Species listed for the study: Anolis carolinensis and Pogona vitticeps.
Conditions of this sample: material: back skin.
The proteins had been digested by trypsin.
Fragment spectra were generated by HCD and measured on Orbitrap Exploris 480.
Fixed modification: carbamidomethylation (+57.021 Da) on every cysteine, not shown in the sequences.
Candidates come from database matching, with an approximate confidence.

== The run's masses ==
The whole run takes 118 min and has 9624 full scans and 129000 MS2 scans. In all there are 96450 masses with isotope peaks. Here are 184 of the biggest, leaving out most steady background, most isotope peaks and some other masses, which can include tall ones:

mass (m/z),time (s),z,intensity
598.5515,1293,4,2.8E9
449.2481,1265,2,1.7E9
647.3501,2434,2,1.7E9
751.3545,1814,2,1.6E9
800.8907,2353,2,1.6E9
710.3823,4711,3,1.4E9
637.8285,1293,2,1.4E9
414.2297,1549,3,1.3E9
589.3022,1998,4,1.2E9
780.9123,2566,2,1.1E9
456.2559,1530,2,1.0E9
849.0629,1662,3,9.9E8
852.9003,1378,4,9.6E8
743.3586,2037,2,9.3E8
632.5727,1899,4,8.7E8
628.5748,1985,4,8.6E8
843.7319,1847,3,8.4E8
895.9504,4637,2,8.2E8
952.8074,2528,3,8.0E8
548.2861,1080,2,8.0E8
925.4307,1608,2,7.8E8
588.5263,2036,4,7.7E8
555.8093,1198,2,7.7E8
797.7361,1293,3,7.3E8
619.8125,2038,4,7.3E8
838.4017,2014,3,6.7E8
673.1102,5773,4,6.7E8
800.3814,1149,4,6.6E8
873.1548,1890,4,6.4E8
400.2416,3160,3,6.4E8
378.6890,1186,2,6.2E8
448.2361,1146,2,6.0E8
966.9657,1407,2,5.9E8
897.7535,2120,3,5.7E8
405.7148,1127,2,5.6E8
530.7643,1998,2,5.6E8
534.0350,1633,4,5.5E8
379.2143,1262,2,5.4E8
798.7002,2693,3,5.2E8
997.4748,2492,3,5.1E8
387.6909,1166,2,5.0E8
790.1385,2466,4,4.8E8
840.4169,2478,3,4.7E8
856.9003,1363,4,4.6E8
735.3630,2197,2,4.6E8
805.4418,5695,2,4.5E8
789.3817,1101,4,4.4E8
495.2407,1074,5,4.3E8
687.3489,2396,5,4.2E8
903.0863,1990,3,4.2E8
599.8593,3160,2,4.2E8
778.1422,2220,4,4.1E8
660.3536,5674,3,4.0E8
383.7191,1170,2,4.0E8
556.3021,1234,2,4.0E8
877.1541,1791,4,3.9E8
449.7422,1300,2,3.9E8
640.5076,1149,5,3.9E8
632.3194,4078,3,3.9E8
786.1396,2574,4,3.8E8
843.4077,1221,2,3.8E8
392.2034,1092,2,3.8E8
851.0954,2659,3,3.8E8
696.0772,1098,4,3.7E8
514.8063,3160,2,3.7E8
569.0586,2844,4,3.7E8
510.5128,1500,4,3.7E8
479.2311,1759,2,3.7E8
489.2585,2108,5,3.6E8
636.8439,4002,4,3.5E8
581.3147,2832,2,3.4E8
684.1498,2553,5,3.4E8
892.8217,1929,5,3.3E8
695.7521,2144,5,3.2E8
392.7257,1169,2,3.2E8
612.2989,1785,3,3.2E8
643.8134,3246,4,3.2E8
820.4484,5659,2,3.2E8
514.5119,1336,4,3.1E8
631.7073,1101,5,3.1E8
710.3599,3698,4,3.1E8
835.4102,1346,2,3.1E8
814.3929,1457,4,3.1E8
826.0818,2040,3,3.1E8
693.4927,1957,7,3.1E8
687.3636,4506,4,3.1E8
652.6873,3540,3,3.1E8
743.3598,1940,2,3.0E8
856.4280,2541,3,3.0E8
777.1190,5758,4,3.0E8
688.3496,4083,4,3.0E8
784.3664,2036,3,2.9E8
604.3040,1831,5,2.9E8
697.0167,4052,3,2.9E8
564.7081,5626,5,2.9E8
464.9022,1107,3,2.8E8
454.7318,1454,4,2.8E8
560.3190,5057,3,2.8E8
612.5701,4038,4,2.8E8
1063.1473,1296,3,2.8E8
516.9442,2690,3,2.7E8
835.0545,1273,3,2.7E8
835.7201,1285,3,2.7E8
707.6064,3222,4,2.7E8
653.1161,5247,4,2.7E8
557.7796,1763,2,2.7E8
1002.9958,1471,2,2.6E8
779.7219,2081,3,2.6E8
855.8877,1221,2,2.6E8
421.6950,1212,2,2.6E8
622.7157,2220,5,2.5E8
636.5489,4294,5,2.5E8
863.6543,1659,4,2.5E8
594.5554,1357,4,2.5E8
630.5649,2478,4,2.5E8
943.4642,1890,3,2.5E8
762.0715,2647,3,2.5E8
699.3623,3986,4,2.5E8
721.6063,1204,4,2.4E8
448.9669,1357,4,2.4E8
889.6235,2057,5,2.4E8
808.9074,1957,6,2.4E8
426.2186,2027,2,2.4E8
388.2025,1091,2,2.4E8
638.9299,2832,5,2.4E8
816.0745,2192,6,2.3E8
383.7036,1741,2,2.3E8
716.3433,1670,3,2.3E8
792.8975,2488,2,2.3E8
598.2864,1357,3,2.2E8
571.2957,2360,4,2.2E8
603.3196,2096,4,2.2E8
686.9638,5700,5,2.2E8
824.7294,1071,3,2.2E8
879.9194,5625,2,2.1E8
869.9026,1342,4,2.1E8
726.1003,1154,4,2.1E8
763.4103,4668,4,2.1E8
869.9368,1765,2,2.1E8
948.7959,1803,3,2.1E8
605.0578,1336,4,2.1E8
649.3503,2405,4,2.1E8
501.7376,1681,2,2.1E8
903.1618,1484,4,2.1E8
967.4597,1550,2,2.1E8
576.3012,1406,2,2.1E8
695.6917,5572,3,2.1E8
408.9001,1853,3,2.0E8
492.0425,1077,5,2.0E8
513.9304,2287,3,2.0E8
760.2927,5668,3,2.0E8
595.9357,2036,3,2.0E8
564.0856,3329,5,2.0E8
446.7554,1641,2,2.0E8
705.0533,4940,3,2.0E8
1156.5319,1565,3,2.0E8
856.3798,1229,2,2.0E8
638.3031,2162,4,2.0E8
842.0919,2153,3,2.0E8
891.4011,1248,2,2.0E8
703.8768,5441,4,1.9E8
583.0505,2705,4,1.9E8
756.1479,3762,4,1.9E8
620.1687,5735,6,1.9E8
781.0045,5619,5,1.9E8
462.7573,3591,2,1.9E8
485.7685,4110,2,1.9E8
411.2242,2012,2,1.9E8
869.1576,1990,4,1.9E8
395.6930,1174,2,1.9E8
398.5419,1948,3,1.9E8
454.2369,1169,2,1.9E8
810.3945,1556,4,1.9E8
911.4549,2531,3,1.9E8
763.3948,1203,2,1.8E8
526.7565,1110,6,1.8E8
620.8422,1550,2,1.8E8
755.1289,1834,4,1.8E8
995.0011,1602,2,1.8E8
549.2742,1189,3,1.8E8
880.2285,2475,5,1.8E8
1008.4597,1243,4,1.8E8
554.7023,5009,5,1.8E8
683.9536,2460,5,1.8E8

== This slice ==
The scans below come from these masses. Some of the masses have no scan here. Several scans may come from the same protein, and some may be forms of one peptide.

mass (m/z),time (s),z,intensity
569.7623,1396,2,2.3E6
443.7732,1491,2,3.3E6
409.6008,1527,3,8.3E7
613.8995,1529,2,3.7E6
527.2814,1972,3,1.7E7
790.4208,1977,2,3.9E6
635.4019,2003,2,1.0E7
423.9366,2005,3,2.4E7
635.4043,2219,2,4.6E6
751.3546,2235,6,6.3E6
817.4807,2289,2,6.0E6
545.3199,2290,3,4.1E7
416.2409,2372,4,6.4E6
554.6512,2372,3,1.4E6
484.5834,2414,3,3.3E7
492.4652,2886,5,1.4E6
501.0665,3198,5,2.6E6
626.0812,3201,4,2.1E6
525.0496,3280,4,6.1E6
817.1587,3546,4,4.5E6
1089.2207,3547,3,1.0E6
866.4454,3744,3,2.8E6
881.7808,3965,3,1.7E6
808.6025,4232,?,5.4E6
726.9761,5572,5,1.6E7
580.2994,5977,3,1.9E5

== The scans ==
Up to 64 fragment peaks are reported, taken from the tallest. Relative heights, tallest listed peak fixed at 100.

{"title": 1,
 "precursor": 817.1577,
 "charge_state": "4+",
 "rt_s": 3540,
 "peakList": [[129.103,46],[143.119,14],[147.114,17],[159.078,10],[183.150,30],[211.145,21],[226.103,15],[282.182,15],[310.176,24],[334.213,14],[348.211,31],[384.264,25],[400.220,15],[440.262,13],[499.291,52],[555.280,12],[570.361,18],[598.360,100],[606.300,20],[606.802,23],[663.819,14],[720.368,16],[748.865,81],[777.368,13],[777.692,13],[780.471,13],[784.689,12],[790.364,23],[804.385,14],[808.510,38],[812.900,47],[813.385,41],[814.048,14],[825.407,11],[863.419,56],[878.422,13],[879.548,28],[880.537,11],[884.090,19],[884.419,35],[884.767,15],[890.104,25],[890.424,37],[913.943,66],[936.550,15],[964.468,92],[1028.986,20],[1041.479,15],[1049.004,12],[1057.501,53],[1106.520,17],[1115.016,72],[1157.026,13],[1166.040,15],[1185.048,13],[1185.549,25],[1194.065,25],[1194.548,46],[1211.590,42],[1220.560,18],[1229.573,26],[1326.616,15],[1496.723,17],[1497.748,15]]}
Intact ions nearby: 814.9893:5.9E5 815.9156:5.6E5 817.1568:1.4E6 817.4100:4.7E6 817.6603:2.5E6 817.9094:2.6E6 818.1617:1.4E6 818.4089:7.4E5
Annotated peaks:
147.114	y1 +K
310.176	y2 +Y
825.407	y6
1041.479	y8 +SE
1211.590	y10 +GL
606.300	y10^2+
1326.616	y11 +D
663.819	y11^2+
1496.723	y13 +GL
748.865	y13^2+
812.900	y14^2+ +Q
863.419	y15^2+ +T
913.943	y16^2+ +T
964.468	y17^2+ +T
1028.986	y18^2+ +E
1057.501	y19^2+ +G
1115.016	y20^2+ +D
777.368	y21^3+ +T
1194.065	y22^2+ +G
1229.573	y23^2+ +A
890.104	y25^3+ +PL
400.220	b4
499.291	b5 +V
598.360	b6 +V
348.211	b7^2+ +P
808.510	b8 +L
879.548	b9 +A
936.550	b10 +G
720.368	b15^2+
129.103	y1-H2O
1194.548	y10-NH3
804.385	y14-NH3^2+
1049.004	y19-NH3^2+
1106.520	y20-NH3^2+
1157.026	y21-NH3^2+
1185.048	y22-H2O^2+
1185.549	y22-NH3^2+
1220.560	y23-H2O^2+
570.361	a6
159.078	internal GT
183.150	internal PL-CO
211.145	internal PL
282.182	internal PLA
384.264	internal KGVV
555.280	internal PLAGTD
606.802	y10^2+ 13C
Suggested sequence: VDKGVVPLAGTDGETTTQGLDGLSERCAQYK [high, 99%]
Protein: Fructose-bisphosphate aldolase (ALDOA, A0A6J0U140) (or a close relative)

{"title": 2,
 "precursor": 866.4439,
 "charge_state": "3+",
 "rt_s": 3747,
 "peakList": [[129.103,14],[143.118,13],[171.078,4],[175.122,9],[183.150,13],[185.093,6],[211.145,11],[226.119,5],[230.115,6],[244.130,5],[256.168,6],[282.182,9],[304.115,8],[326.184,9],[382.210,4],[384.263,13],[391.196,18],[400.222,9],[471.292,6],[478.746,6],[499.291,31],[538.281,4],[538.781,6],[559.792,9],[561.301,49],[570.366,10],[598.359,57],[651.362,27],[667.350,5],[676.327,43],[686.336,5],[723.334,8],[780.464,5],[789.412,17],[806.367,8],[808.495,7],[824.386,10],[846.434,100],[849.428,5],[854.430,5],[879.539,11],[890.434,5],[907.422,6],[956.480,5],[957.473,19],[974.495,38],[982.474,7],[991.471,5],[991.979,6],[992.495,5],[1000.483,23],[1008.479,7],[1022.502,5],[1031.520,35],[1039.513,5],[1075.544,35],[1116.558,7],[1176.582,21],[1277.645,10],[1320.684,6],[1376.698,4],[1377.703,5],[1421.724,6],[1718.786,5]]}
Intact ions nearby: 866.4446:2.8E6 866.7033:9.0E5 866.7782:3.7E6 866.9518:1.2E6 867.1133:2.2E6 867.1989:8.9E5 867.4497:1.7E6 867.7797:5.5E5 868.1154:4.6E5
Relative to scan 1, this peptide measures about 668.29 Da lighter. The peaks in common include scan 1's b4, b5, b6, b8 and b9.
Annotated peaks:
175.122	y1 +R
391.196	y3 +SE
561.301	y5 +GL
676.327	y6 +D
789.412	y7 +L
846.434	y8 +G
974.495	y9 +Q
1075.544	y10 +T
538.281	y10^2+
1176.582	y11 +T
1277.645	y12 +T
1718.786	y17
1000.483	y20^2+ +PLA
400.222	b4
499.291	b5 +V
598.359	b6 +V
808.495	b8 +PL
879.539	b9 +A
1320.684	b14
1421.724	b15 +T
244.130	y4-NH3^2+
956.480	y9-H2O
957.473	y9-NH3
478.746	y9-H2O^2+
991.471	y20-H2O^2+
991.979	y20-NH3^2+
382.210	b4-H2O
471.292	a5
570.366	a6
183.150	internal PL-CO
211.145	internal PL
230.115	internal TQ
256.168	internal GVV
282.182	internal PLA
384.263	internal KGVV
538.781	y10^2+ 13C
Suggested sequence: VDKGVVPLAGT[Dehydrated]DGETTTQGLDGLSER [low, 50%]; or VDKGVVPLAGTDGE[Dehydrated]TTTQGLDGLSER [very low, 30%]; or VDKGVVPLAGTD[Dehydrated]GETTTQGLDGLSER [very low, 5%]
Protein: Fructose-bisphosphate aldolase (ALDOA, A0A6J0U140) (or a close relative)

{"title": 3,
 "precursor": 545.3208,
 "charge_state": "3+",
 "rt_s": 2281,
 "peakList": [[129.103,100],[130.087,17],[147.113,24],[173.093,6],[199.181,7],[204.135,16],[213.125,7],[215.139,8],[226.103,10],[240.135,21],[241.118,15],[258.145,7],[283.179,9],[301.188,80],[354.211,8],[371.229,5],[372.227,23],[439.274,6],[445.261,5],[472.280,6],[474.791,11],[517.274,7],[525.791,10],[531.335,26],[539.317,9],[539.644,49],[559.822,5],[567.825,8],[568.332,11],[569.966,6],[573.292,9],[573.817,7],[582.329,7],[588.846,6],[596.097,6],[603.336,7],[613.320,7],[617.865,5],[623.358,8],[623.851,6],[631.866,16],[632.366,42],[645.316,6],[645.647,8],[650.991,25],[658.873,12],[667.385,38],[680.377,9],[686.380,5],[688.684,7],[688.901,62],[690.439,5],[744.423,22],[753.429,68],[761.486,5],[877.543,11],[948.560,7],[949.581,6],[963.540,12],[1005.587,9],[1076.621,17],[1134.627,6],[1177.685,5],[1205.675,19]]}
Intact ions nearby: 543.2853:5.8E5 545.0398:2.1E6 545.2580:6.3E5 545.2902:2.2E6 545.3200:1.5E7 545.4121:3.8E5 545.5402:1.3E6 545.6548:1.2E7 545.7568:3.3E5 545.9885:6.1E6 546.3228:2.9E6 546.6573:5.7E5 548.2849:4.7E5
Annotated peaks:
147.113	y1 +K
204.135	y2 +G
301.188	y3 +P
372.227	y4 +A
877.543	y8
439.274	y8^2+
474.791	y9^2+ +A
531.335	y10^2+ +I
588.846	y11^2+ +D
632.366	y12^2+ +S
688.901	y13^2+ +L
753.429	y14^2+ +E
258.145	b2 +KE
371.229	b3 +L
573.292	b5 +SD
686.380	b6 +I
525.791	b9^2+ +AHR
582.329	b10^2+ +I
631.866	b11^2+ +V
667.385	b12^2+ +A
744.423	b14^2+ +PG
129.103	y1-H2O
130.087	y1-NH3
283.179	y3-H2O
623.851	y12-NH3^2+
240.135	b2-H2O
241.118	b2-NH3
517.274	b9-NH3^2+
573.817	b10-NH3^2+
623.358	b11-NH3^2+
658.873	b12-NH3^2+
539.317	parent-H2O^3+
539.644	parent-NH3^3+
Suggested sequence: KELSDIAHRIVAPGK [high, 99%]
Protein: Fructose-bisphosphate aldolase (ALDOA, A0A6J0U140)

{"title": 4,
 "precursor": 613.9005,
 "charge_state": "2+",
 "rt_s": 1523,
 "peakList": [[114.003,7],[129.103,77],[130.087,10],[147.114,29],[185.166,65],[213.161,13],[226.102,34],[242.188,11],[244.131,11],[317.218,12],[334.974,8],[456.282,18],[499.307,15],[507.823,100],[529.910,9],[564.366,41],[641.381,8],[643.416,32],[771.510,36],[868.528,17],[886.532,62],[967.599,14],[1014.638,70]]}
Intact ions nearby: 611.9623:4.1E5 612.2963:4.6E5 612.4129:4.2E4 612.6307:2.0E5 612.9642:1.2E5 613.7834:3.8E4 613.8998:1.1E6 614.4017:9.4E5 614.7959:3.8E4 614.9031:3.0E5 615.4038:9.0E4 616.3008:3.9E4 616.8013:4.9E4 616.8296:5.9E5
Annotated peaks:
147.114	y1 +K
317.218	y3 +GI
643.416	y7
771.510	y8 +K
886.532	y9 +D
1014.638	y10 +K
507.823	y10^2+
564.366	y11^2+ +I
213.161	b2 +VI
456.282	b4 +KD
967.599	b10
129.103	y1-H2O
130.087	y1-NH3
242.188	y2-H2O
868.528	y9-H2O
499.307	y10-NH3^2+
185.166	a2
244.131	internal KD
Suggested sequence: VIKDKGAVVGIK [high, 99%]
Protein: Fructose-bisphosphate aldolase (ALDOA, A0A6J0U140)

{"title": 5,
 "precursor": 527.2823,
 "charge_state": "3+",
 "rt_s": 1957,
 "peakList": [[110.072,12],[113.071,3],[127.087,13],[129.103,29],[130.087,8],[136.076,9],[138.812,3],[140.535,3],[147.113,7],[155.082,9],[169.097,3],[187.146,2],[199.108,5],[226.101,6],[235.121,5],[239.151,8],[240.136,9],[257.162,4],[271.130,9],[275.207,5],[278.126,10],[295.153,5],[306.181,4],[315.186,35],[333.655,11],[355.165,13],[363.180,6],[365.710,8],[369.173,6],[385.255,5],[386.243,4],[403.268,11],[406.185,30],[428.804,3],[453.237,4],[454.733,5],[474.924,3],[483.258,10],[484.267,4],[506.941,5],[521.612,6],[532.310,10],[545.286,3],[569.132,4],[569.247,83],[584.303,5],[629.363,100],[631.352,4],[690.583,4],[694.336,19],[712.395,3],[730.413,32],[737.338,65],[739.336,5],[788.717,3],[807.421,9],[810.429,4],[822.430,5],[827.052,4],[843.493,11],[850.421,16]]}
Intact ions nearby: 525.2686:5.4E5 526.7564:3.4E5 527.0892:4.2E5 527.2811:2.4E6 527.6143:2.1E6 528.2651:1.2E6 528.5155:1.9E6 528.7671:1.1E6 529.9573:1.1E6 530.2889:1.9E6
Annotated peaks:
147.113	y1 +K
275.207	y2 +K
403.268	y3 +Q
532.310	y4 +E
629.363	y5 +P
315.186	y5^2+
730.413	y6 +T
365.710	y6^2+
843.493	y7 +L
278.126	b2 +[Carbamyl]-PH
406.185	b3 +Q
569.247	b4 +Y
333.655	b5^2+ +P
737.338	b6 +A
369.173	b6^2+
850.421	b7 +L
129.103	y1-H2O
130.087	y1-NH3
385.255	y3-H2O
386.243	y3-NH3
306.181	y5-H2O^2+
712.395	y6-H2O
113.071	a1
822.430	a7
169.097	internal PA
199.108	internal TP
257.162	internal QK
355.165	internal PEQ
483.258	internal PEQK
110.072	imm. H
136.076	imm. Y
Suggested sequence: [Carbamyl]-PHQYPALTPEQKK [fairly high, 90%]
Protein: Fructose-bisphosphate aldolase (ALDOA, A0A6J0U140)

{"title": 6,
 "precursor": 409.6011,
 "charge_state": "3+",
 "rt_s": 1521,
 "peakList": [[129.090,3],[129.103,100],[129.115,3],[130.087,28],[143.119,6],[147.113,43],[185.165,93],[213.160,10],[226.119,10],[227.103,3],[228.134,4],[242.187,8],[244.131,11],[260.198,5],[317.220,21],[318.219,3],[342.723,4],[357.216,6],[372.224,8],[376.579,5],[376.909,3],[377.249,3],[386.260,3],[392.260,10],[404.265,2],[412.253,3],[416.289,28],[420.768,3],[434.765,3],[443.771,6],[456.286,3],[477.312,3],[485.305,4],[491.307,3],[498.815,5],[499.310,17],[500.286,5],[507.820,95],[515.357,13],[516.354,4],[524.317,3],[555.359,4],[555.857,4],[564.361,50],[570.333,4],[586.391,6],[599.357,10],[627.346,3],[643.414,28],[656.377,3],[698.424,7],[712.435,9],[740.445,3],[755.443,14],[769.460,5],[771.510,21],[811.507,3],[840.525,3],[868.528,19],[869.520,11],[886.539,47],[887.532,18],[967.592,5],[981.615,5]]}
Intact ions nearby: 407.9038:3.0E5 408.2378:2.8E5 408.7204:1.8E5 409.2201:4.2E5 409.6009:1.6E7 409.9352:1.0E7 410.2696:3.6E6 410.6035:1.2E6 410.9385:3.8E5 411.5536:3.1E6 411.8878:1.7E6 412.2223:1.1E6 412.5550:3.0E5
Same neutral mass as scan 4, at another charge and at about the same time. The peaks in common include that scan's b10, y1, y3, y7, y8, y9, y10^2+ and y11^2+.
Annotated peaks:
147.113	y1 +K
260.198	y2 +I
317.220	y3 +G
416.289	y4 +V
515.357	y5 +V
586.391	y6 +A
643.414	y7 +G
771.510	y8 +K
386.260	y8^2+
886.539	y9 +D
443.771	y9^2+
507.820	y10^2+ +K
564.361	y11^2+ +I
376.579	y11^3+
213.160	b2 +VI
456.286	b4 +KD
712.435	b7 +KGA
811.507	b8 +V
967.592	b10 +VG
129.103	y1-H2O
130.087	y1-NH3
242.187	y2-H2O
868.528	y9-H2O
869.520	y9-NH3
434.765	y9-H2O^2+
498.815	y10-H2O^2+
499.310	y10-NH3^2+
555.359	y11-H2O^2+
555.857	y11-NH3^2+
185.165	a2
228.134	internal GAV
244.131	internal KD
357.216	internal IKD
372.224	internal KDK
Suggested sequence: VIKDKGAVVGIK [high, 99%]
Protein: Fructose-bisphosphate aldolase (ALDOA, A0A6J0U140)

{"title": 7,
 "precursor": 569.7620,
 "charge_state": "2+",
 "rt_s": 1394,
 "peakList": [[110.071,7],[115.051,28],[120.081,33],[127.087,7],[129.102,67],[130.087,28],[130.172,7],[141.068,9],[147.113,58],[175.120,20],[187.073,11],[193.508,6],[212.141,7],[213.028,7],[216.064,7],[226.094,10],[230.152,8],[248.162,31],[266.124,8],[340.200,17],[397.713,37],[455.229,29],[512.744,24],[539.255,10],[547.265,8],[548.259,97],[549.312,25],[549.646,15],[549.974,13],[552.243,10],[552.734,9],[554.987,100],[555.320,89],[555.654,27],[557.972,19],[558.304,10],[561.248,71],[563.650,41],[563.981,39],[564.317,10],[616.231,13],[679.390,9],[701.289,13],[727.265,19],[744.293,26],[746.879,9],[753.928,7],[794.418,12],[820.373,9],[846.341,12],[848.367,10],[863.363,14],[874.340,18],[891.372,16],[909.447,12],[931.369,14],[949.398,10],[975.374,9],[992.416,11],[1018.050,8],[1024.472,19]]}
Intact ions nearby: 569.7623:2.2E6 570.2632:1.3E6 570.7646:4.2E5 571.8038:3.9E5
Annotated peaks:
147.113	y1 +K
248.162	y2 +T
679.390	y5 +RQF
340.200	y5^2+
794.418	y6 +D
397.713	y6^2+
909.447	y7 +D
455.229	y7^2+
1024.472	y8 +D
512.744	y8^2+
115.051	b1 +[Carbamyl]-A
616.231	b5
744.293	b6 +Q
891.372	b7 +F
992.416	b8 +T
129.102	y1-H2O
130.087	y1-NH3
230.152	y2-H2O
727.265	b6-NH3
874.340	b7-NH3
863.363	a7
561.248	parent-NH3^2+
547.265	internal DRQF
120.081	imm. F
Suggested sequence: [Carbamyl]-ADDDRQFTK [fairly high, 90%]
Protein: Fructose-bisphosphate aldolase (ALDOA, A0A6J0U140)

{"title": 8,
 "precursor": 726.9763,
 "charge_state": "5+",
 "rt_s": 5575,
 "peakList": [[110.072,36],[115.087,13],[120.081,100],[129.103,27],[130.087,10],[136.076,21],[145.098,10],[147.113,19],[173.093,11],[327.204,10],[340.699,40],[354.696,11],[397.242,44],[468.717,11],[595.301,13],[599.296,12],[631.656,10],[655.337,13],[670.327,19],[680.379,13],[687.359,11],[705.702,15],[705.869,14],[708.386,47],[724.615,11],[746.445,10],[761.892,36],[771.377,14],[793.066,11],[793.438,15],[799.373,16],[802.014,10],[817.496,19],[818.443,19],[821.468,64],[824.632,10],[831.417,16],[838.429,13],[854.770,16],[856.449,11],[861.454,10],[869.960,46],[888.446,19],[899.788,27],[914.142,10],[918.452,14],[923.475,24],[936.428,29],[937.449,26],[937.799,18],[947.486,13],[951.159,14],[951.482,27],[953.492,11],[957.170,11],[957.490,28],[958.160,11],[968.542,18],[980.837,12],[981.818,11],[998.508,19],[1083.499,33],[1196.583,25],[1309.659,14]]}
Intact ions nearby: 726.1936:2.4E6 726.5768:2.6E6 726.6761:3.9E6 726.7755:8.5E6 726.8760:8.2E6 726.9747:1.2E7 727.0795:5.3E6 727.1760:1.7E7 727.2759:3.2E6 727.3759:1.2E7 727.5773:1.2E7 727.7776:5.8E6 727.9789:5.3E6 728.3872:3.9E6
Annotated peaks:
147.113	y1 +K
670.327	y5
799.373	y6 +E
936.428	y7 +H
468.717	y7^2+
1083.499	y8 +F
1196.583	y9 +L
1309.659	y10 +I
655.337	y10^2+
761.892	y13^2+ +GGV
818.443	y14^2+ +I
631.656	y16^3+ +PC
854.770	y22^3+
888.446	y23^3+ +T
595.301	b4
708.386	b5 +L
354.696	b5^2+
821.468	b6 +L
968.542	b7 +F
869.960	b14^2+
998.508	b16^2+ +PC
129.103	y1-H2O
130.087	y1-NH3
861.454	b14-NH3^2+
145.098	internal TA-CO
173.093	internal TA
327.204	internal IGGV
110.072	imm. H
120.081	imm. F
136.076	imm. Y
Suggested sequence: FYRQLLFTADNRVNPCIGGVILFHETMYQK [high, 99%]
Protein: Fructose-bisphosphate aldolase (ALDOA, A0A6J0U140)

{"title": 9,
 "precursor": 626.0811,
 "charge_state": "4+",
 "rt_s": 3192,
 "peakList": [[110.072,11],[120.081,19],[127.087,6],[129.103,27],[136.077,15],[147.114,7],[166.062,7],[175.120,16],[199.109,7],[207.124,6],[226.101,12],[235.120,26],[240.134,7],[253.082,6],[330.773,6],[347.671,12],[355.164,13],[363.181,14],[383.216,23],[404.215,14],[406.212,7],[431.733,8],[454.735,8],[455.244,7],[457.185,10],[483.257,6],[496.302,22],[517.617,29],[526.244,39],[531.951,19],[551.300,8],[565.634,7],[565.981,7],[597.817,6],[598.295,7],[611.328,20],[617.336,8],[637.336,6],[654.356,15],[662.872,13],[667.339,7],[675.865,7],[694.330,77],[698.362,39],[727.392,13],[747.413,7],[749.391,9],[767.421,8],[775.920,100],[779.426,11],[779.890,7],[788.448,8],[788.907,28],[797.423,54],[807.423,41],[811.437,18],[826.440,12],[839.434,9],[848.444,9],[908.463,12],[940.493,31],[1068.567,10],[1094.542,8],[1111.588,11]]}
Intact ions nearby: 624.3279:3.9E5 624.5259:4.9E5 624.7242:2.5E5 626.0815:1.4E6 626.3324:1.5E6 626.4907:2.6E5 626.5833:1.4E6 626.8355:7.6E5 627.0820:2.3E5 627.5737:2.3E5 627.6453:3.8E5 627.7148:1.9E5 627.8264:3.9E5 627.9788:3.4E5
Annotated peaks: none made
Suggested sequence: no confident match

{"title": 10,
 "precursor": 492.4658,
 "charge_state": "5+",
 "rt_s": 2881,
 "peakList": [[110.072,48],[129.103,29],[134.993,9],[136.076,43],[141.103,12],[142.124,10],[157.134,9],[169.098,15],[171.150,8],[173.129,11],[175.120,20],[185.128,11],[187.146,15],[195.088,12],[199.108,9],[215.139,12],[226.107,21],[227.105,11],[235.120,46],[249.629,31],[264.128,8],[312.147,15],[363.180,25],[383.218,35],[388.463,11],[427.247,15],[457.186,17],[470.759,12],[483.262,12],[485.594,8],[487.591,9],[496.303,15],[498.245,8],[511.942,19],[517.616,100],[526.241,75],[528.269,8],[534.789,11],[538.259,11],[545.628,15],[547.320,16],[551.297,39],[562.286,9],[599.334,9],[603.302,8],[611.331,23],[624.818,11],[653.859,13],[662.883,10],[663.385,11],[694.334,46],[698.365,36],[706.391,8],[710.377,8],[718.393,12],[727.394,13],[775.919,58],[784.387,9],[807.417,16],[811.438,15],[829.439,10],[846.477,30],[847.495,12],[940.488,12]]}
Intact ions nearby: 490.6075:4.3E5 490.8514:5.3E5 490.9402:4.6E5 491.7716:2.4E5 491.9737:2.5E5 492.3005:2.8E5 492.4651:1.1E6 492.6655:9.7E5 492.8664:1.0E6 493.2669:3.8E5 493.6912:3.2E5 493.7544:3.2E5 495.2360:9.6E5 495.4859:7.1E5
Annotated peaks:
175.120	y1 +R
383.218	y3 +AH
496.303	y4 +I
611.331	y5 +D
698.365	y6 +S
811.438	y7 +L
940.488	y8 +E
534.789	y9^2+ +K
662.883	y11^2+ +QK
727.394	y12^2+ +E
775.919	y13^2+ +P
517.616	y13^3+
551.297	y14^3+ +T
235.120	b2 +PH
363.180	b3 +Q
526.241	b4 +Y
312.147	b5^2+ +P
694.334	b6 +A
807.417	b7 +L
653.859	y11-H2O^2+
718.393	y12-H2O^2+
498.245	a4
141.103	internal PA-CO
157.134	internal AL-CO
169.098	internal PA
185.128	internal AL
187.146	internal LT-CO
199.108	internal TP
215.139	internal LT
227.105	internal PE
110.072	imm. H
136.076	imm. Y
663.385	y11^2+ 13C
Suggested sequence: PHQYPALTPEQKKELSDIAHR [high, 99%]
Protein: Fructose-bisphosphate aldolase (ALDOA, A0A6J0U140)

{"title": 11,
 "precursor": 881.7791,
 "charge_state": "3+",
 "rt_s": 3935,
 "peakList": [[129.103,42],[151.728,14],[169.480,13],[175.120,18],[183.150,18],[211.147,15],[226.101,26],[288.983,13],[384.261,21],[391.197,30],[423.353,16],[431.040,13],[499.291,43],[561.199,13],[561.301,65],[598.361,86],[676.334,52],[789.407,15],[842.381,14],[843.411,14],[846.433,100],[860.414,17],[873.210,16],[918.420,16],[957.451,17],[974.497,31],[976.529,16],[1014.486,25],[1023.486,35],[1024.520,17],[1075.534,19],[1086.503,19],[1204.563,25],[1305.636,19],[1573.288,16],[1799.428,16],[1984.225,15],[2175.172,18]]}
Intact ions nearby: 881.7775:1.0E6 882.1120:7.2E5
Annotated peaks:
175.120	y1 +R
391.197	y3 +SE
561.301	y5 +GL
676.334	y6 +D
789.407	y7 +L
846.433	y8 +G
974.497	y9 +Q
1075.534	y10 +T
1204.563	y11 +T[Formyl]
1305.636	y12 +T
918.420	y18^2+
1023.486	y20^2+ +PL
499.291	b5
598.361	b6 +V
957.451	y9-NH3
1014.486	y20-H2O^2+
183.150	internal PL-CO
211.147	internal PL
384.261	internal KGVV
Suggested sequence: VDKGVVPLAGTDGETT[Formyl]TQGLDGLSER [low, 40%]; or VDKGVVPLAGTDGET[Formyl]TTQGLDGLSER [low, 40%]
Protein: Fructose-bisphosphate aldolase (ALDOA, A0A6J0U140) (or a close relative), if the peptide is right

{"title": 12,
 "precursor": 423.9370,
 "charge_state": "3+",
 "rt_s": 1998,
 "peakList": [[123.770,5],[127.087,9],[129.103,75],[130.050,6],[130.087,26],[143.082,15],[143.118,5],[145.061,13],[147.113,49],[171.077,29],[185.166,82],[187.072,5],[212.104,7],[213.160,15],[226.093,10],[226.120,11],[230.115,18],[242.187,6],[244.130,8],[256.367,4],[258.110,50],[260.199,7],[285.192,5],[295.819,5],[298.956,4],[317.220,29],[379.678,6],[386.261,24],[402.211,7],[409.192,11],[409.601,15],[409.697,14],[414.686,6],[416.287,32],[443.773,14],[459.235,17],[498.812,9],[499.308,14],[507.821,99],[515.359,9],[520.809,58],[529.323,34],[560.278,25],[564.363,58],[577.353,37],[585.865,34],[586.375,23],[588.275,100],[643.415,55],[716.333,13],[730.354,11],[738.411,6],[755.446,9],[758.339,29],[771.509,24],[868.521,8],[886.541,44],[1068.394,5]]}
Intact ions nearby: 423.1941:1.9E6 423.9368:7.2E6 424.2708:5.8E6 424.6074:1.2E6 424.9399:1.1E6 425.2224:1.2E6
Compared with scan 4, the neutral mass is about 43.00 Da heavier. Shared peaks include scan 4's b2, y1, y3, y7, y8 and y9. Shifted by that mass, divided by the ion's charge: that scan's y10^2+ to 529.323, y11^2+ to 585.865.
Annotated peaks:
147.113	y1 +K
260.199	y2 +I
317.220	y3 +G
416.287	y4 +V
515.359	y5 +V
643.415	y7 +GA
771.509	y8 +K
386.261	y8^2+
886.541	y9 +D
443.773	y9^2+
529.323	y10^2+ +K[Carbamyl]
585.865	y11^2+ +I
213.160	b2 +VI
755.446	b7
129.103	y1-H2O
130.087	y1-NH3
242.187	y2-H2O
868.521	y9-H2O
520.809	y10-NH3^2+
577.353	y11-NH3^2+
738.411	b7-NH3
185.166	a2
244.130	internal DK
285.192	internal IK[Carbamyl]
Suggested sequence: VIK[Carbamyl]DKGAVVGIK [medium, 80%]; or [Carbamyl]-VIKDKGAVVGIK [very low, 10%]
Protein: Fructose-bisphosphate aldolase (ALDOA, A0A6J0U140)

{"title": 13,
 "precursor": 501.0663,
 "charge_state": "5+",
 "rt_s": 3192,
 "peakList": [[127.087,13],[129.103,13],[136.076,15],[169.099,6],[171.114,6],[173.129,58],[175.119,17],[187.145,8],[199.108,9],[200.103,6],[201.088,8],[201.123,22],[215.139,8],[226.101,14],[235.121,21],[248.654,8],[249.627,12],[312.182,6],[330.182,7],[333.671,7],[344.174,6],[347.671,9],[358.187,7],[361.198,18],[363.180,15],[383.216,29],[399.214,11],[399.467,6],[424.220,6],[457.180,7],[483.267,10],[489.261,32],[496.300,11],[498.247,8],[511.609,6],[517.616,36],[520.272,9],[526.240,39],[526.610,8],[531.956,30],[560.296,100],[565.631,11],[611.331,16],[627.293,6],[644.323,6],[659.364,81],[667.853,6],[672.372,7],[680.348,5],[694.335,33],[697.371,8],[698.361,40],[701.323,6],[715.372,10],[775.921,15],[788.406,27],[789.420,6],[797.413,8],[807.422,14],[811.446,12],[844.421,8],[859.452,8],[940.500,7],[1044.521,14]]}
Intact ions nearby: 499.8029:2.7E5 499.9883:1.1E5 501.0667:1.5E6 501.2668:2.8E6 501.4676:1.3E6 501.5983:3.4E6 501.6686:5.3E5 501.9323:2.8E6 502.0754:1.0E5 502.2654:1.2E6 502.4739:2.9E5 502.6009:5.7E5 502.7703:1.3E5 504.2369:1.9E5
Compared with scan 10, the neutral mass is about 43.00 Da heavier. Recurring here: that scan's b7, y1, y3, y4, y5, y6, y7 and y8. Moved by the same mass, divided by the ion's charge: that scan's y13^2+ to 797.413, y13^3+ to 531.956, y14^3+ to 565.631.
Annotated peaks:
175.119	y1 +R
312.182	y2 +H
383.216	y3 +A
496.300	y4 +I
248.654	y4^2+
611.331	y5 +D
698.361	y6 +S
811.446	y7 +L
940.500	y8 +E
797.413	y13^2+
531.956	y13^3+
565.631	y14^3+ +T
659.364	y17^3+ +PAL
235.121	b2 +PH
363.180	b3 +Q
526.240	b4 +Y
694.335	b6 +PA
347.671	b6^2+
807.422	b7 +L
680.348	y6-H2O
788.406	y13-H2O^2+
789.420	b7-H2O
498.247	a4
169.099	internal PA
171.114	internal TP-CO
173.129	internal LS-CO
187.145	internal LT-CO
199.108	internal TP
201.123	internal LS
215.139	internal LT
136.076	imm. Y
Suggested sequence: PHQYPALTPEQK[Carbamyl]KELSDIAHR [low, 50%]; or PHQYPALTPEQKK[Carbamyl]ELSDIAHR [very low, 25%]
Protein: Fructose-bisphosphate aldolase (ALDOA, A0A6J0U140), if the peptide is right

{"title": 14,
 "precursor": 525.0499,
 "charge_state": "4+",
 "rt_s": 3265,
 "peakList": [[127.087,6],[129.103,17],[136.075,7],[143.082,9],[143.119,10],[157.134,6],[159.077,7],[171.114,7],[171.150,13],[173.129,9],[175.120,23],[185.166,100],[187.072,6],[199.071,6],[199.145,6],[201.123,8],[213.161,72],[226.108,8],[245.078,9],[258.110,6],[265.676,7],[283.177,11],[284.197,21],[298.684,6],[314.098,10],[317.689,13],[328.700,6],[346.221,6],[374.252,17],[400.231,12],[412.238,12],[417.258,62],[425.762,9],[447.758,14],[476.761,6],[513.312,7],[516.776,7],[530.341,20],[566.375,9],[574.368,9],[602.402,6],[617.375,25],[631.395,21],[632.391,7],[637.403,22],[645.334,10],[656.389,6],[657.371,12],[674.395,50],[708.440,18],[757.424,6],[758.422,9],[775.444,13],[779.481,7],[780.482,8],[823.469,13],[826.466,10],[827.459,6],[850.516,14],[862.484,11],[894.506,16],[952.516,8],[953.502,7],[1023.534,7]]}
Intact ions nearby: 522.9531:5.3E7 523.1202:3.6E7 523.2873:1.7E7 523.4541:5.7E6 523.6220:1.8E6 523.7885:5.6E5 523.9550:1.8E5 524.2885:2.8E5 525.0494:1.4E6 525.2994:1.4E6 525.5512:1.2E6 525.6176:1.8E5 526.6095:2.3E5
Annotated peaks:
175.120	y1 +R
346.221	y2 +K[Carbamyl]
417.258	y3 +A
530.341	y4 +I
265.676	y4^2+
617.375	y5 +S
674.395	y6 +G
775.444	y7 +T
862.484	y8 +S
213.161	b2 +IV
284.197	b3 +A
566.375	b6 +PGK
400.231	y3-NH3
513.312	y4-NH3
656.389	y6-H2O
657.371	y6-NH3
328.700	y6-H2O^2+
757.424	y7-H2O
758.422	y7-NH3
185.166	a2
143.082	internal AA
143.119	internal VA-CO
159.077	internal TG
171.114	internal VA
173.129	internal SI-CO
187.072	internal AD
201.123	internal SI
245.078	internal DE
258.110	internal AAD
283.177	internal PGK
Suggested sequence: IVAPGKGILAADESTGSIAK[Carbamyl]R [fairly high, 90%]
Protein: Fructose-bisphosphate aldolase (ALDOA, A0A6J0U140)

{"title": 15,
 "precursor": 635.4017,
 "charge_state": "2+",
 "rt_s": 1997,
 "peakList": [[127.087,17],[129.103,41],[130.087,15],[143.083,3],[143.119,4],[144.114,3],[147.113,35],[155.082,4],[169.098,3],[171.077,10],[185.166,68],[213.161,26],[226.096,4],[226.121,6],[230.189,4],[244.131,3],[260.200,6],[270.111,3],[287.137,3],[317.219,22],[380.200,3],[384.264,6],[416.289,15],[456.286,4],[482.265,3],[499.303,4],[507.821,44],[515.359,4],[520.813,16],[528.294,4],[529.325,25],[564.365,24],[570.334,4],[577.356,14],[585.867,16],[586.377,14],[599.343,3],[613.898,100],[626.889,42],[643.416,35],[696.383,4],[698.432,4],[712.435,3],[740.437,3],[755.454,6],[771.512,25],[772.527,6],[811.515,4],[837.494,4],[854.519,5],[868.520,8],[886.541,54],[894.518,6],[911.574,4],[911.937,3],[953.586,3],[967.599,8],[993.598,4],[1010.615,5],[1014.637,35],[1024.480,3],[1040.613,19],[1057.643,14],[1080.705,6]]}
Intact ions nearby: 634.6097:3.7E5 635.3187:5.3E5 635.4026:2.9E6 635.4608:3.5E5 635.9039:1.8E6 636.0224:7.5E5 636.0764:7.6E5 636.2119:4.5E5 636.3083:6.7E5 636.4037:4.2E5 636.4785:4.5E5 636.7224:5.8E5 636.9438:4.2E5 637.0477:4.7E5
Relative to scan 4, the neutral mass is about 43.00 Da heavier. The peaks in common include that scan's b2, y1, y3, y7, y8 and y9. Moved by the same mass, divided by the ion's charge: that scan's b10 to 1010.615, y10 to 1057.643, y10^2+ to 529.325, y11^2+ to 585.867.
Annotated peaks:
147.113	y1 +K
260.200	y2 +I
317.219	y3 +G
416.289	y4 +V
515.359	y5 +V
643.416	y7 +GA
771.512	y8 +K
886.541	y9 +D
1057.643	y10 +K[Carbamyl]
529.325	y10^2+
585.867	y11^2+ +I
213.161	b2 +VI
384.264	b3 +K[Carbamyl]
755.454	b7
854.519	b8 +V
953.586	b9 +V
1010.615	b10 +G
129.103	y1-H2O
130.087	y1-NH3
868.520	y9-H2O
1040.613	y10-NH3
520.813	y10-NH3^2+
577.356	y11-NH3^2+
482.265	b4-NH3
837.494	b8-NH3
185.166	a2
626.889	parent-NH3^2+
244.131	internal DK
287.137	internal K[Carbamyl]D
Suggested sequence: VIK[Carbamyl]DKGAVVGIK [fairly high, 90%]
Protein: Fructose-bisphosphate aldolase (ALDOA, A0A6J0U140)

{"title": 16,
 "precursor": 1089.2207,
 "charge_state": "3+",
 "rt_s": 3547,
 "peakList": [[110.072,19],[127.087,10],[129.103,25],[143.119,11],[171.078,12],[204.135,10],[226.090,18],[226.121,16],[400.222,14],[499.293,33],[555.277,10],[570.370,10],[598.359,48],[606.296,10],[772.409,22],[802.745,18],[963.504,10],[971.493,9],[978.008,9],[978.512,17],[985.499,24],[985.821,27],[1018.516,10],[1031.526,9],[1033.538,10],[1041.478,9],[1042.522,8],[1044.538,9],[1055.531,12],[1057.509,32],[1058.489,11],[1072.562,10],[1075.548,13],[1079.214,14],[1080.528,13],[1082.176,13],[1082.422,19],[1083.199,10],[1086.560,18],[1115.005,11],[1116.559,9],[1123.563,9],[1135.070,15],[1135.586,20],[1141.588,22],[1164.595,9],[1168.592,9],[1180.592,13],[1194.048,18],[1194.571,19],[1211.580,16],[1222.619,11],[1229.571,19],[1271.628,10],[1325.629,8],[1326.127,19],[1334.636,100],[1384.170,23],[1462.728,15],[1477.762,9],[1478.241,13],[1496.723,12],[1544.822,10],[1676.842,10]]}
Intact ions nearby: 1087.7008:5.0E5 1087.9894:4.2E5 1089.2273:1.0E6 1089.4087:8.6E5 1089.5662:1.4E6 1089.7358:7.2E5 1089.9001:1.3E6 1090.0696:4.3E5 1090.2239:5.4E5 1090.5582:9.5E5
The same neutral mass as scan 1, in a different charge state and at about the same time. The peaks in common include scan 1's y8, y10, y10^2+, y13, y19^2+, y20^2+, y22^2+ and y23^2+.
Annotated peaks:
1041.478	y8
1211.580	y10 +GL
606.296	y10^2+
1496.723	y13 +GLD
1057.509	y19^2+
1115.005	y20^2+ +D
1194.048	y22^2+ +GT
1229.571	y23^2+ +A
1334.636	y25^2+ +PL
1384.170	y26^2+ +V
400.222	b4
499.293	b5 +V
598.359	b6 +V
129.103	y1-H2O
1194.571	y10-NH3
1325.629	y25-H2O^2+
1326.127	y25-NH3^2+
1135.586	b12-NH3
1083.199	parent-H2O^3+
555.277	internal PLAGTD
Suggested sequence: VDKGVVPLAGTDGETTTQGLDGLSERCAQYK [fairly high, 90%]
Protein: Fructose-bisphosphate aldolase (ALDOA, A0A6J0U140) (or a close relative)

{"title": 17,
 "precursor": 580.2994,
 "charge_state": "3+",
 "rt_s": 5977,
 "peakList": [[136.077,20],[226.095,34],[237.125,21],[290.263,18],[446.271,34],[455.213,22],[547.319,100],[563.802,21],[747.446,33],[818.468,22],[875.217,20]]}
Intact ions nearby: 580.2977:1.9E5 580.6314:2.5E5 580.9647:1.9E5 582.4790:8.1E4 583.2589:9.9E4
Annotated peaks:
446.271	y4
547.319	y5 +T
747.446	y7 +TV
818.468	y8 +A
237.125	a2
455.213	internal PEEV
136.077	imm. Y
Suggested sequence: YTPEEVAMATVTALSR [fairly high, 90%]
Protein: a variant or close relative of Fructose-bisphosphate aldolase (ALDOA, A0A6J0U140)

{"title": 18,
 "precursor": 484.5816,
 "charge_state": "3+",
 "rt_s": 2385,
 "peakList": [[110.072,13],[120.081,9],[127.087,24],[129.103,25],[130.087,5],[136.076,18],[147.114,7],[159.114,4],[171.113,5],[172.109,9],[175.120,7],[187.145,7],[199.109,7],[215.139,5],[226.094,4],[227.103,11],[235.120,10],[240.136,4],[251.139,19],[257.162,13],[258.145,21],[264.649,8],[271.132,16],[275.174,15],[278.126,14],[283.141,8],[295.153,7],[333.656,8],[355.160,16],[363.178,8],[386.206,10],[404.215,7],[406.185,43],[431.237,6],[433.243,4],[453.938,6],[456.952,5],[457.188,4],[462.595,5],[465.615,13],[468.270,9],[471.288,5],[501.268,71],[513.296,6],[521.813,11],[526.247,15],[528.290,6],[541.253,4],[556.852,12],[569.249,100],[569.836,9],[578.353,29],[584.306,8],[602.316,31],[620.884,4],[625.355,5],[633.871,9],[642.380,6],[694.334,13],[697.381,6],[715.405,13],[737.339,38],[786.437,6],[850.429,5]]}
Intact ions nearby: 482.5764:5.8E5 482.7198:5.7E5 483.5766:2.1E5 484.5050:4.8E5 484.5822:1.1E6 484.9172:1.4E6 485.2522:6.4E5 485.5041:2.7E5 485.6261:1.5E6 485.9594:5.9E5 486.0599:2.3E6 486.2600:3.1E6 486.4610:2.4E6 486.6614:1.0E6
Compared with scan 5, this peptide measures about 128.10 Da lighter. Shared peaks include scan 5's b2, b3, b4, b5^2+, b6, b7 and y1. Shifted by that mass, divided by the ion's charge: scan 5's y3 to 275.174 (y2 here), y4 to 404.215 (y3 here), y5 to 501.268 (y4 here), y5^2+ to 251.139 (y4^2+ here), y6 to 602.316 (y5 here).
Annotated peaks:
147.114	y1 +K
275.174	y2 +Q
404.215	y3 +E
501.268	y4 +P
251.139	y4^2+
602.316	y5 +T
715.405	y6 +L
786.437	y7 +A
278.126	b2 +[Carbamyl]-PH
406.185	b3 +Q
569.249	b4 +Y
333.656	b5^2+ +P
737.339	b6 +A
850.429	b7 +L
129.103	y1-H2O
130.087	y1-NH3
257.162	y2-H2O
258.145	y2-NH3
386.206	y3-H2O
584.306	y5-H2O
697.381	y6-H2O
433.243	y8-H2O^2+
541.253	a4
171.113	internal TP-CO
187.145	internal LT-CO
199.109	internal TP
215.139	internal LT
227.103	internal PE
355.160	internal PEQ
526.247	internal HQYP
110.072	imm. H
136.076	imm. Y
Suggested sequence: [Carbamyl]-PHQYPALTPEQK [fairly high, 90%]
Protein: Fructose-bisphosphate aldolase (ALDOA, A0A6J0U140)

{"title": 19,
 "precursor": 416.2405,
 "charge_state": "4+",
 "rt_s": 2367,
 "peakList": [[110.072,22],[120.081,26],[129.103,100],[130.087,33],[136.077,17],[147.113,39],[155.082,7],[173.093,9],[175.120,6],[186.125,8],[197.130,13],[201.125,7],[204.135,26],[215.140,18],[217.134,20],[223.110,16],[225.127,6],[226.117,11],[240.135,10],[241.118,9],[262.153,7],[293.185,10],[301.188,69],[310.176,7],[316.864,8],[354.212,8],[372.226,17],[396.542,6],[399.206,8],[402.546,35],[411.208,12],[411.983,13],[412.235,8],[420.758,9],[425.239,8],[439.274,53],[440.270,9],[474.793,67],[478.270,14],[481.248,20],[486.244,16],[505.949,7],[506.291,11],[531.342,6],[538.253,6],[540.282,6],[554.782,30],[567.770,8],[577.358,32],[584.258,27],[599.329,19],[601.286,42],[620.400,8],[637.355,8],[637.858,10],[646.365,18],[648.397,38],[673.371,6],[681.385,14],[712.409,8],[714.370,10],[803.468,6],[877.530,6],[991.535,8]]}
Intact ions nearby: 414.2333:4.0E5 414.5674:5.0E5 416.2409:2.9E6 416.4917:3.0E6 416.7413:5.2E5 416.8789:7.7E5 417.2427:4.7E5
Compared with scan 3, this peptide measures about 27.99 Da heavier. Shared peaks include that scan's y1, y2, y3, y4, y8^2+ and y9^2+. Moved by the same mass, divided by the ion's charge: that scan's b5 to 601.286, b6 to 714.370, b12^2+ to 681.385, y12^2+ to 646.365.
Annotated peaks:
147.113	y1 +K
204.135	y2 +G
301.188	y3 +P
372.226	y4 +A
439.274	y8^2+
293.185	y8^3+
474.793	y9^2+ +A
316.864	y9^3+
646.365	y12^2+ +S[Formyl]DI
601.286	b5
714.370	b6 +I
681.385	b12^2+
505.949	b14^3+ +PG
129.103	y1-H2O
130.087	y1-NH3
186.125	y2-H2O
240.135	b2-H2O
241.118	b2-NH3
584.258	b5-NH3
637.355	b11-NH3^2+
411.983	parent-NH3^4+
155.082	internal PG
226.117	internal APG
110.072	imm. H
412.235	parent-NH3^4+ 13C
637.858	b11-NH3^2+ 13C
Suggested sequence: KELS[Formyl]DIAHRIVAPGK [fairly high, 90%]
Protein: Fructose-bisphosphate aldolase (ALDOA, A0A6J0U140)

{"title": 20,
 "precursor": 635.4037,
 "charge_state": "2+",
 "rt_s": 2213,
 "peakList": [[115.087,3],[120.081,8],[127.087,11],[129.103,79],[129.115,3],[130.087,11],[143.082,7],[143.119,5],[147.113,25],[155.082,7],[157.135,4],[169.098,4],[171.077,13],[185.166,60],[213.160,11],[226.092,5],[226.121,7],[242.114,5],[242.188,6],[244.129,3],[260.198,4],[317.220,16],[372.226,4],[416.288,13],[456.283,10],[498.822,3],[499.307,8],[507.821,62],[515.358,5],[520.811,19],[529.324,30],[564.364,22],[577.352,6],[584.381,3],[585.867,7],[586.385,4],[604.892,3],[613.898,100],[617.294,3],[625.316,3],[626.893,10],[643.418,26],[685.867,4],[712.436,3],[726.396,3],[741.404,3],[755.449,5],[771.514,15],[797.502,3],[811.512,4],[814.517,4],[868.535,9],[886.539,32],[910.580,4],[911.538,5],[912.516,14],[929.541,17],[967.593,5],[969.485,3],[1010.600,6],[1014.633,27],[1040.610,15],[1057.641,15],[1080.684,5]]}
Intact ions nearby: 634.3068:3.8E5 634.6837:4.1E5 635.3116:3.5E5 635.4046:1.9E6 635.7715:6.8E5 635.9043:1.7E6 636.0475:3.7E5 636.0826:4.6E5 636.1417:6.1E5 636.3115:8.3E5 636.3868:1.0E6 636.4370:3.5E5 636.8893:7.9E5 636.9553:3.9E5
The same precursor as scan 15, but 4 min later. A modification may sit on another residue here, which would move the fragments between the two sites. The peaks in common include that scan's y2, y3, y4, y5, y7, y10, y10^2+ and y11^2+.
Annotated peaks:
147.113	y1 +K
260.198	y2 +I
317.220	y3 +G
416.288	y4 +V
515.358	y5 +V
643.418	y7 +GA
814.517	y8 +K[Carbamyl]
929.541	y9 +D
1057.641	y10 +K
529.324	y10^2+
585.867	y11^2+ +I
213.160	b2 +VI
456.283	b4 +KD
755.449	b7 +K[Carbamyl]GA
1010.600	b10 +VVG
129.103	y1-H2O
130.087	y1-NH3
242.188	y2-H2O
911.538	y9-H2O
912.516	y9-NH3
1040.610	y10-NH3
520.811	y10-NH3^2+
577.352	y11-NH3^2+
185.166	a2
626.893	parent-NH3^2+
244.129	internal KD
Suggested sequence: VIKDK[Carbamyl]GAVVGIK [fairly high, 85%]
Protein: Fructose-bisphosphate aldolase (ALDOA, A0A6J0U140)

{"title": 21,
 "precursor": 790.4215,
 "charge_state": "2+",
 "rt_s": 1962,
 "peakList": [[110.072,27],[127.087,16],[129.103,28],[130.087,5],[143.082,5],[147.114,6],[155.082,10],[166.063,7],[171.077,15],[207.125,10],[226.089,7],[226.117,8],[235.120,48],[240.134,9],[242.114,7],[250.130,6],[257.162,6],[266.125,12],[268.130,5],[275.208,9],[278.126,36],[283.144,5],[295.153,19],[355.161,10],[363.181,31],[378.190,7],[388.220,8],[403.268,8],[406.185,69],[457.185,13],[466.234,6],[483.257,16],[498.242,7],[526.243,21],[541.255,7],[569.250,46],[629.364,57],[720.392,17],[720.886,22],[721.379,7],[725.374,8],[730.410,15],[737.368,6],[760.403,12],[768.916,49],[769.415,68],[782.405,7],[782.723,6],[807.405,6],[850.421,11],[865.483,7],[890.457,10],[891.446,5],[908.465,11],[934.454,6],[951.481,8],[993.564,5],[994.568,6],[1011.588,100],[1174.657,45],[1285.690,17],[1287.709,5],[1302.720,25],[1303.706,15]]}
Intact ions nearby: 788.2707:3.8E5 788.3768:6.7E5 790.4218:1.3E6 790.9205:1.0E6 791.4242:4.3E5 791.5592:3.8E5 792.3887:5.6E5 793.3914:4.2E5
The same neutral mass as scan 5, at another charge and at about the same time. The peaks in common include scan 5's b3, b4, b7, y1, y2, y3, y5 and y6.
Annotated peaks:
147.114	y1 +K
275.208	y2 +K
403.268	y3 +Q
629.364	y5 +PE
730.410	y6 +T
1011.588	y9 +PAL
1174.657	y10 +Y
1302.720	y11 +Q
720.392	y12^2+ +H
278.126	b2 +[Carbamyl]-PH
406.185	b3 +Q
569.250	b4 +Y
850.421	b7 +PAL
951.481	b8 +T
129.103	y1-H2O
130.087	y1-NH3
994.568	y9-NH3
1285.690	y11-NH3
934.454	b8-NH3
250.130	a2
378.190	a3
541.255	a4
257.162	internal QK
266.125	internal HQ
355.161	internal PEQ
483.257	internal PEQK
526.243	internal HQYP
110.072	imm. H
Suggested sequence: [Carbamyl]-PHQYPALTPEQKK [fairly high, 90%]
Protein: Fructose-bisphosphate aldolase (ALDOA, A0A6J0U140)

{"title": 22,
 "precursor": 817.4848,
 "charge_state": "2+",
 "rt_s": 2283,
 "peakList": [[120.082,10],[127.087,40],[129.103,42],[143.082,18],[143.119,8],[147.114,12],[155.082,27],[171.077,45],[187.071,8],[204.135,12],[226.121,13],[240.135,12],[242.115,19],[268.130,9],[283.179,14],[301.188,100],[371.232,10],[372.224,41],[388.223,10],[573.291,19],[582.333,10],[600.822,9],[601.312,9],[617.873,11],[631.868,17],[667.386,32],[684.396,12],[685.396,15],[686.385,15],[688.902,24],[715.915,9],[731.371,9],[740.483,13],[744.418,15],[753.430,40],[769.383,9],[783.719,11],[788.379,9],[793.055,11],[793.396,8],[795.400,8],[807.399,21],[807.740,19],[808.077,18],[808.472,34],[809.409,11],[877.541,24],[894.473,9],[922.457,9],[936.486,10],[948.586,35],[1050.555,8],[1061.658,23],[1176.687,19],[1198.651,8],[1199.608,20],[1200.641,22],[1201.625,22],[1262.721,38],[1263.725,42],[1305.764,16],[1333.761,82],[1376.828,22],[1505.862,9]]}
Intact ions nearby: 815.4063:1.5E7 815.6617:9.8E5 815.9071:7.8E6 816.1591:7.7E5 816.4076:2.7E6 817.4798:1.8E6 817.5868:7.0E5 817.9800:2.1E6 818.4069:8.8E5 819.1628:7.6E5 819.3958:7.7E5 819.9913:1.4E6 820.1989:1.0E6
The same neutral mass as scan 3, at another charge and at about the same time. The peaks in common include that scan's b14^2+, y1, y2, y3, y4, y8, y13^2+ and y14^2+.
Annotated peaks:
147.114	y1 +K
204.135	y2 +G
301.188	y3 +P
372.224	y4 +A
740.483	y7 +RIV
877.541	y8 +H
948.586	y9 +A
1061.658	y10 +I
1176.687	y11 +D
1263.725	y12 +S
1376.828	y13 +L
688.902	y13^2+
1505.862	y14 +E
753.430	y14^2+
371.232	b3 +KEL
573.291	b5 +SD
686.385	b6 +I
894.473	b8 +AH
1050.555	b9 +R
582.333	b10^2+ +I
1262.721	b11 +V
631.868	b11^2+
1333.761	b12 +A
667.386	b12^2+
715.915	b13^2+ +P
744.418	b14^2+ +G
129.103	y1-H2O
283.179	y3-H2O
240.135	b2-H2O
1305.764	a12
808.472	parent-H2O^2+
127.087	internal PG-CO
155.082	internal PG
226.121	internal APG
Suggested sequence: KELSDIAHRIVAPGK [fairly high, 90%]
Protein: Fructose-bisphosphate aldolase (ALDOA, A0A6J0U140)

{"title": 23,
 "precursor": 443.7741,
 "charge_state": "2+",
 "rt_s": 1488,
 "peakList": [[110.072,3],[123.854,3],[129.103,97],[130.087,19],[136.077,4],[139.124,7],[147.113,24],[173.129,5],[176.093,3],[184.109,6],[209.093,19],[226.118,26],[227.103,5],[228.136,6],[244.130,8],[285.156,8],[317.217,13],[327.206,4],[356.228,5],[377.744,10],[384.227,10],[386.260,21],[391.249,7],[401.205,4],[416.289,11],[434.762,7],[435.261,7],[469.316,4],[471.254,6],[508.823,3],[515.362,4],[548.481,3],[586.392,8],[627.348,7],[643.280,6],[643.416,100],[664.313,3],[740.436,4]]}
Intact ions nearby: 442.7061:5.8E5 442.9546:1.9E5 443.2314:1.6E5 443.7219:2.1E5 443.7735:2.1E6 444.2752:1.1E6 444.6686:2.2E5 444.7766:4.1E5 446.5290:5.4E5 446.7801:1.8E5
Against scan 6, the neutral mass is about 340.25 Da lighter. The peaks in common include scan 6's y1, y3, y4, y5, y6, y7 and y8^2+. Moved by the same mass: scan 6's b8 to 471.254 (b5 here), b10 to 627.348 (b7 here).
Annotated peaks:
147.113	y1 +K
317.217	y3 +GI
416.289	y4 +V
515.362	y5 +V
586.392	y6 +A
643.416	y7 +G
386.260	y8^2+ +K
244.130	b2 +DK
471.254	b5 +GAV
627.348	b7 +VG
740.436	b8 +I
129.103	y1-H2O
130.087	y1-NH3
377.744	y8-NH3^2+
226.118	b2-H2O
227.103	b2-NH3
434.762	parent-H2O^2+
435.261	parent-NH3^2+
228.136	internal GAV
327.206	internal GAVV
356.228	internal KGAV
Suggested sequence: DKGAVVGIK [high, 99%]
Protein: Fructose-bisphosphate aldolase (ALDOA, A0A6J0U140)

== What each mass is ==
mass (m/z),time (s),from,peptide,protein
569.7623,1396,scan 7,[Carbamyl]-ADDDRQFTK,ALDOA
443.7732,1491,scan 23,DKGAVVGIK,ALDOA
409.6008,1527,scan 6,VIKDKGAVVGIK,ALDOA
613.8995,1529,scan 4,VIKDKGAVVGIK,ALDOA
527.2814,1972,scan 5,[Carbamyl]-PHQYPALTPEQKK,ALDOA
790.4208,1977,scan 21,[Carbamyl]-PHQYPALTPEQKK,ALDOA
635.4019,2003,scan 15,VIK[Carbamyl]DKGAVVGIK,ALDOA
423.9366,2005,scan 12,VIK[Carbamyl]DKGAVVGIK (site uncertain),ALDOA
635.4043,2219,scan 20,VIKDK[Carbamyl]GAVVGIK,ALDOA
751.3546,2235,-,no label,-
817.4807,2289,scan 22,KELSDIAHRIVAPGK,ALDOA
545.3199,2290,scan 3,KELSDIAHRIVAPGK,ALDOA
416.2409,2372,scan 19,KELS[Formyl]DIAHRIVAPGK,ALDOA
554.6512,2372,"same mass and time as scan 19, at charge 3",KELS[Formyl]DIAHRIVAPGK,ALDOA
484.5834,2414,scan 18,[Carbamyl]-PHQYPALTPEQK,ALDOA
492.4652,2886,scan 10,PHQYPALTPEQKKELSDIAHR,ALDOA
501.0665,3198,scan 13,PHQYPALTPEQK[Carbamyl]KELSDIAHR (uncertain),"ALDOA, if the peptide is right"
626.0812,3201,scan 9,no label,-
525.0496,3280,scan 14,IVAPGKGILAADESTGSIAK[Carbamyl]R,ALDOA
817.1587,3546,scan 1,VDKGVVPLAGTDGETTTQGLDGLSERCAQYK,ALDOA (or a close relative)
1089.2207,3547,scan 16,VDKGVVPLAGTDGETTTQGLDGLSERCAQYK,ALDOA (or a close relative)
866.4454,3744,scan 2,VDKGVVPLAGT[Dehydrated]DGETTTQGLDGLSER (site uncertain),ALDOA (or a close relative)
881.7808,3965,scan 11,VDKGVVPLAGTDGETT[Formyl]TQGLDGLSER (only a guess),"ALDOA (or a close relative), if the peptide is right"
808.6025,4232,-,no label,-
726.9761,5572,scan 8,FYRQLLFTADNRVNPCIGGVILFHETMYQK,ALDOA
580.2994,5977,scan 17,YTPEEVAMATVTALSR,a variant or close relative of ALDOA

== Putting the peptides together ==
- Scans 1, 2, 3, 4, 5, 6, 7, 8, 10, 12, 14, 15, 16, 17, 18, 19, 20, 21, 22 and 23: 12 peptides of Fructose-bisphosphate aldolase (ALDOA, A0A6J0U140) or of its close relatives. Scans 11 and 13 may belong here too.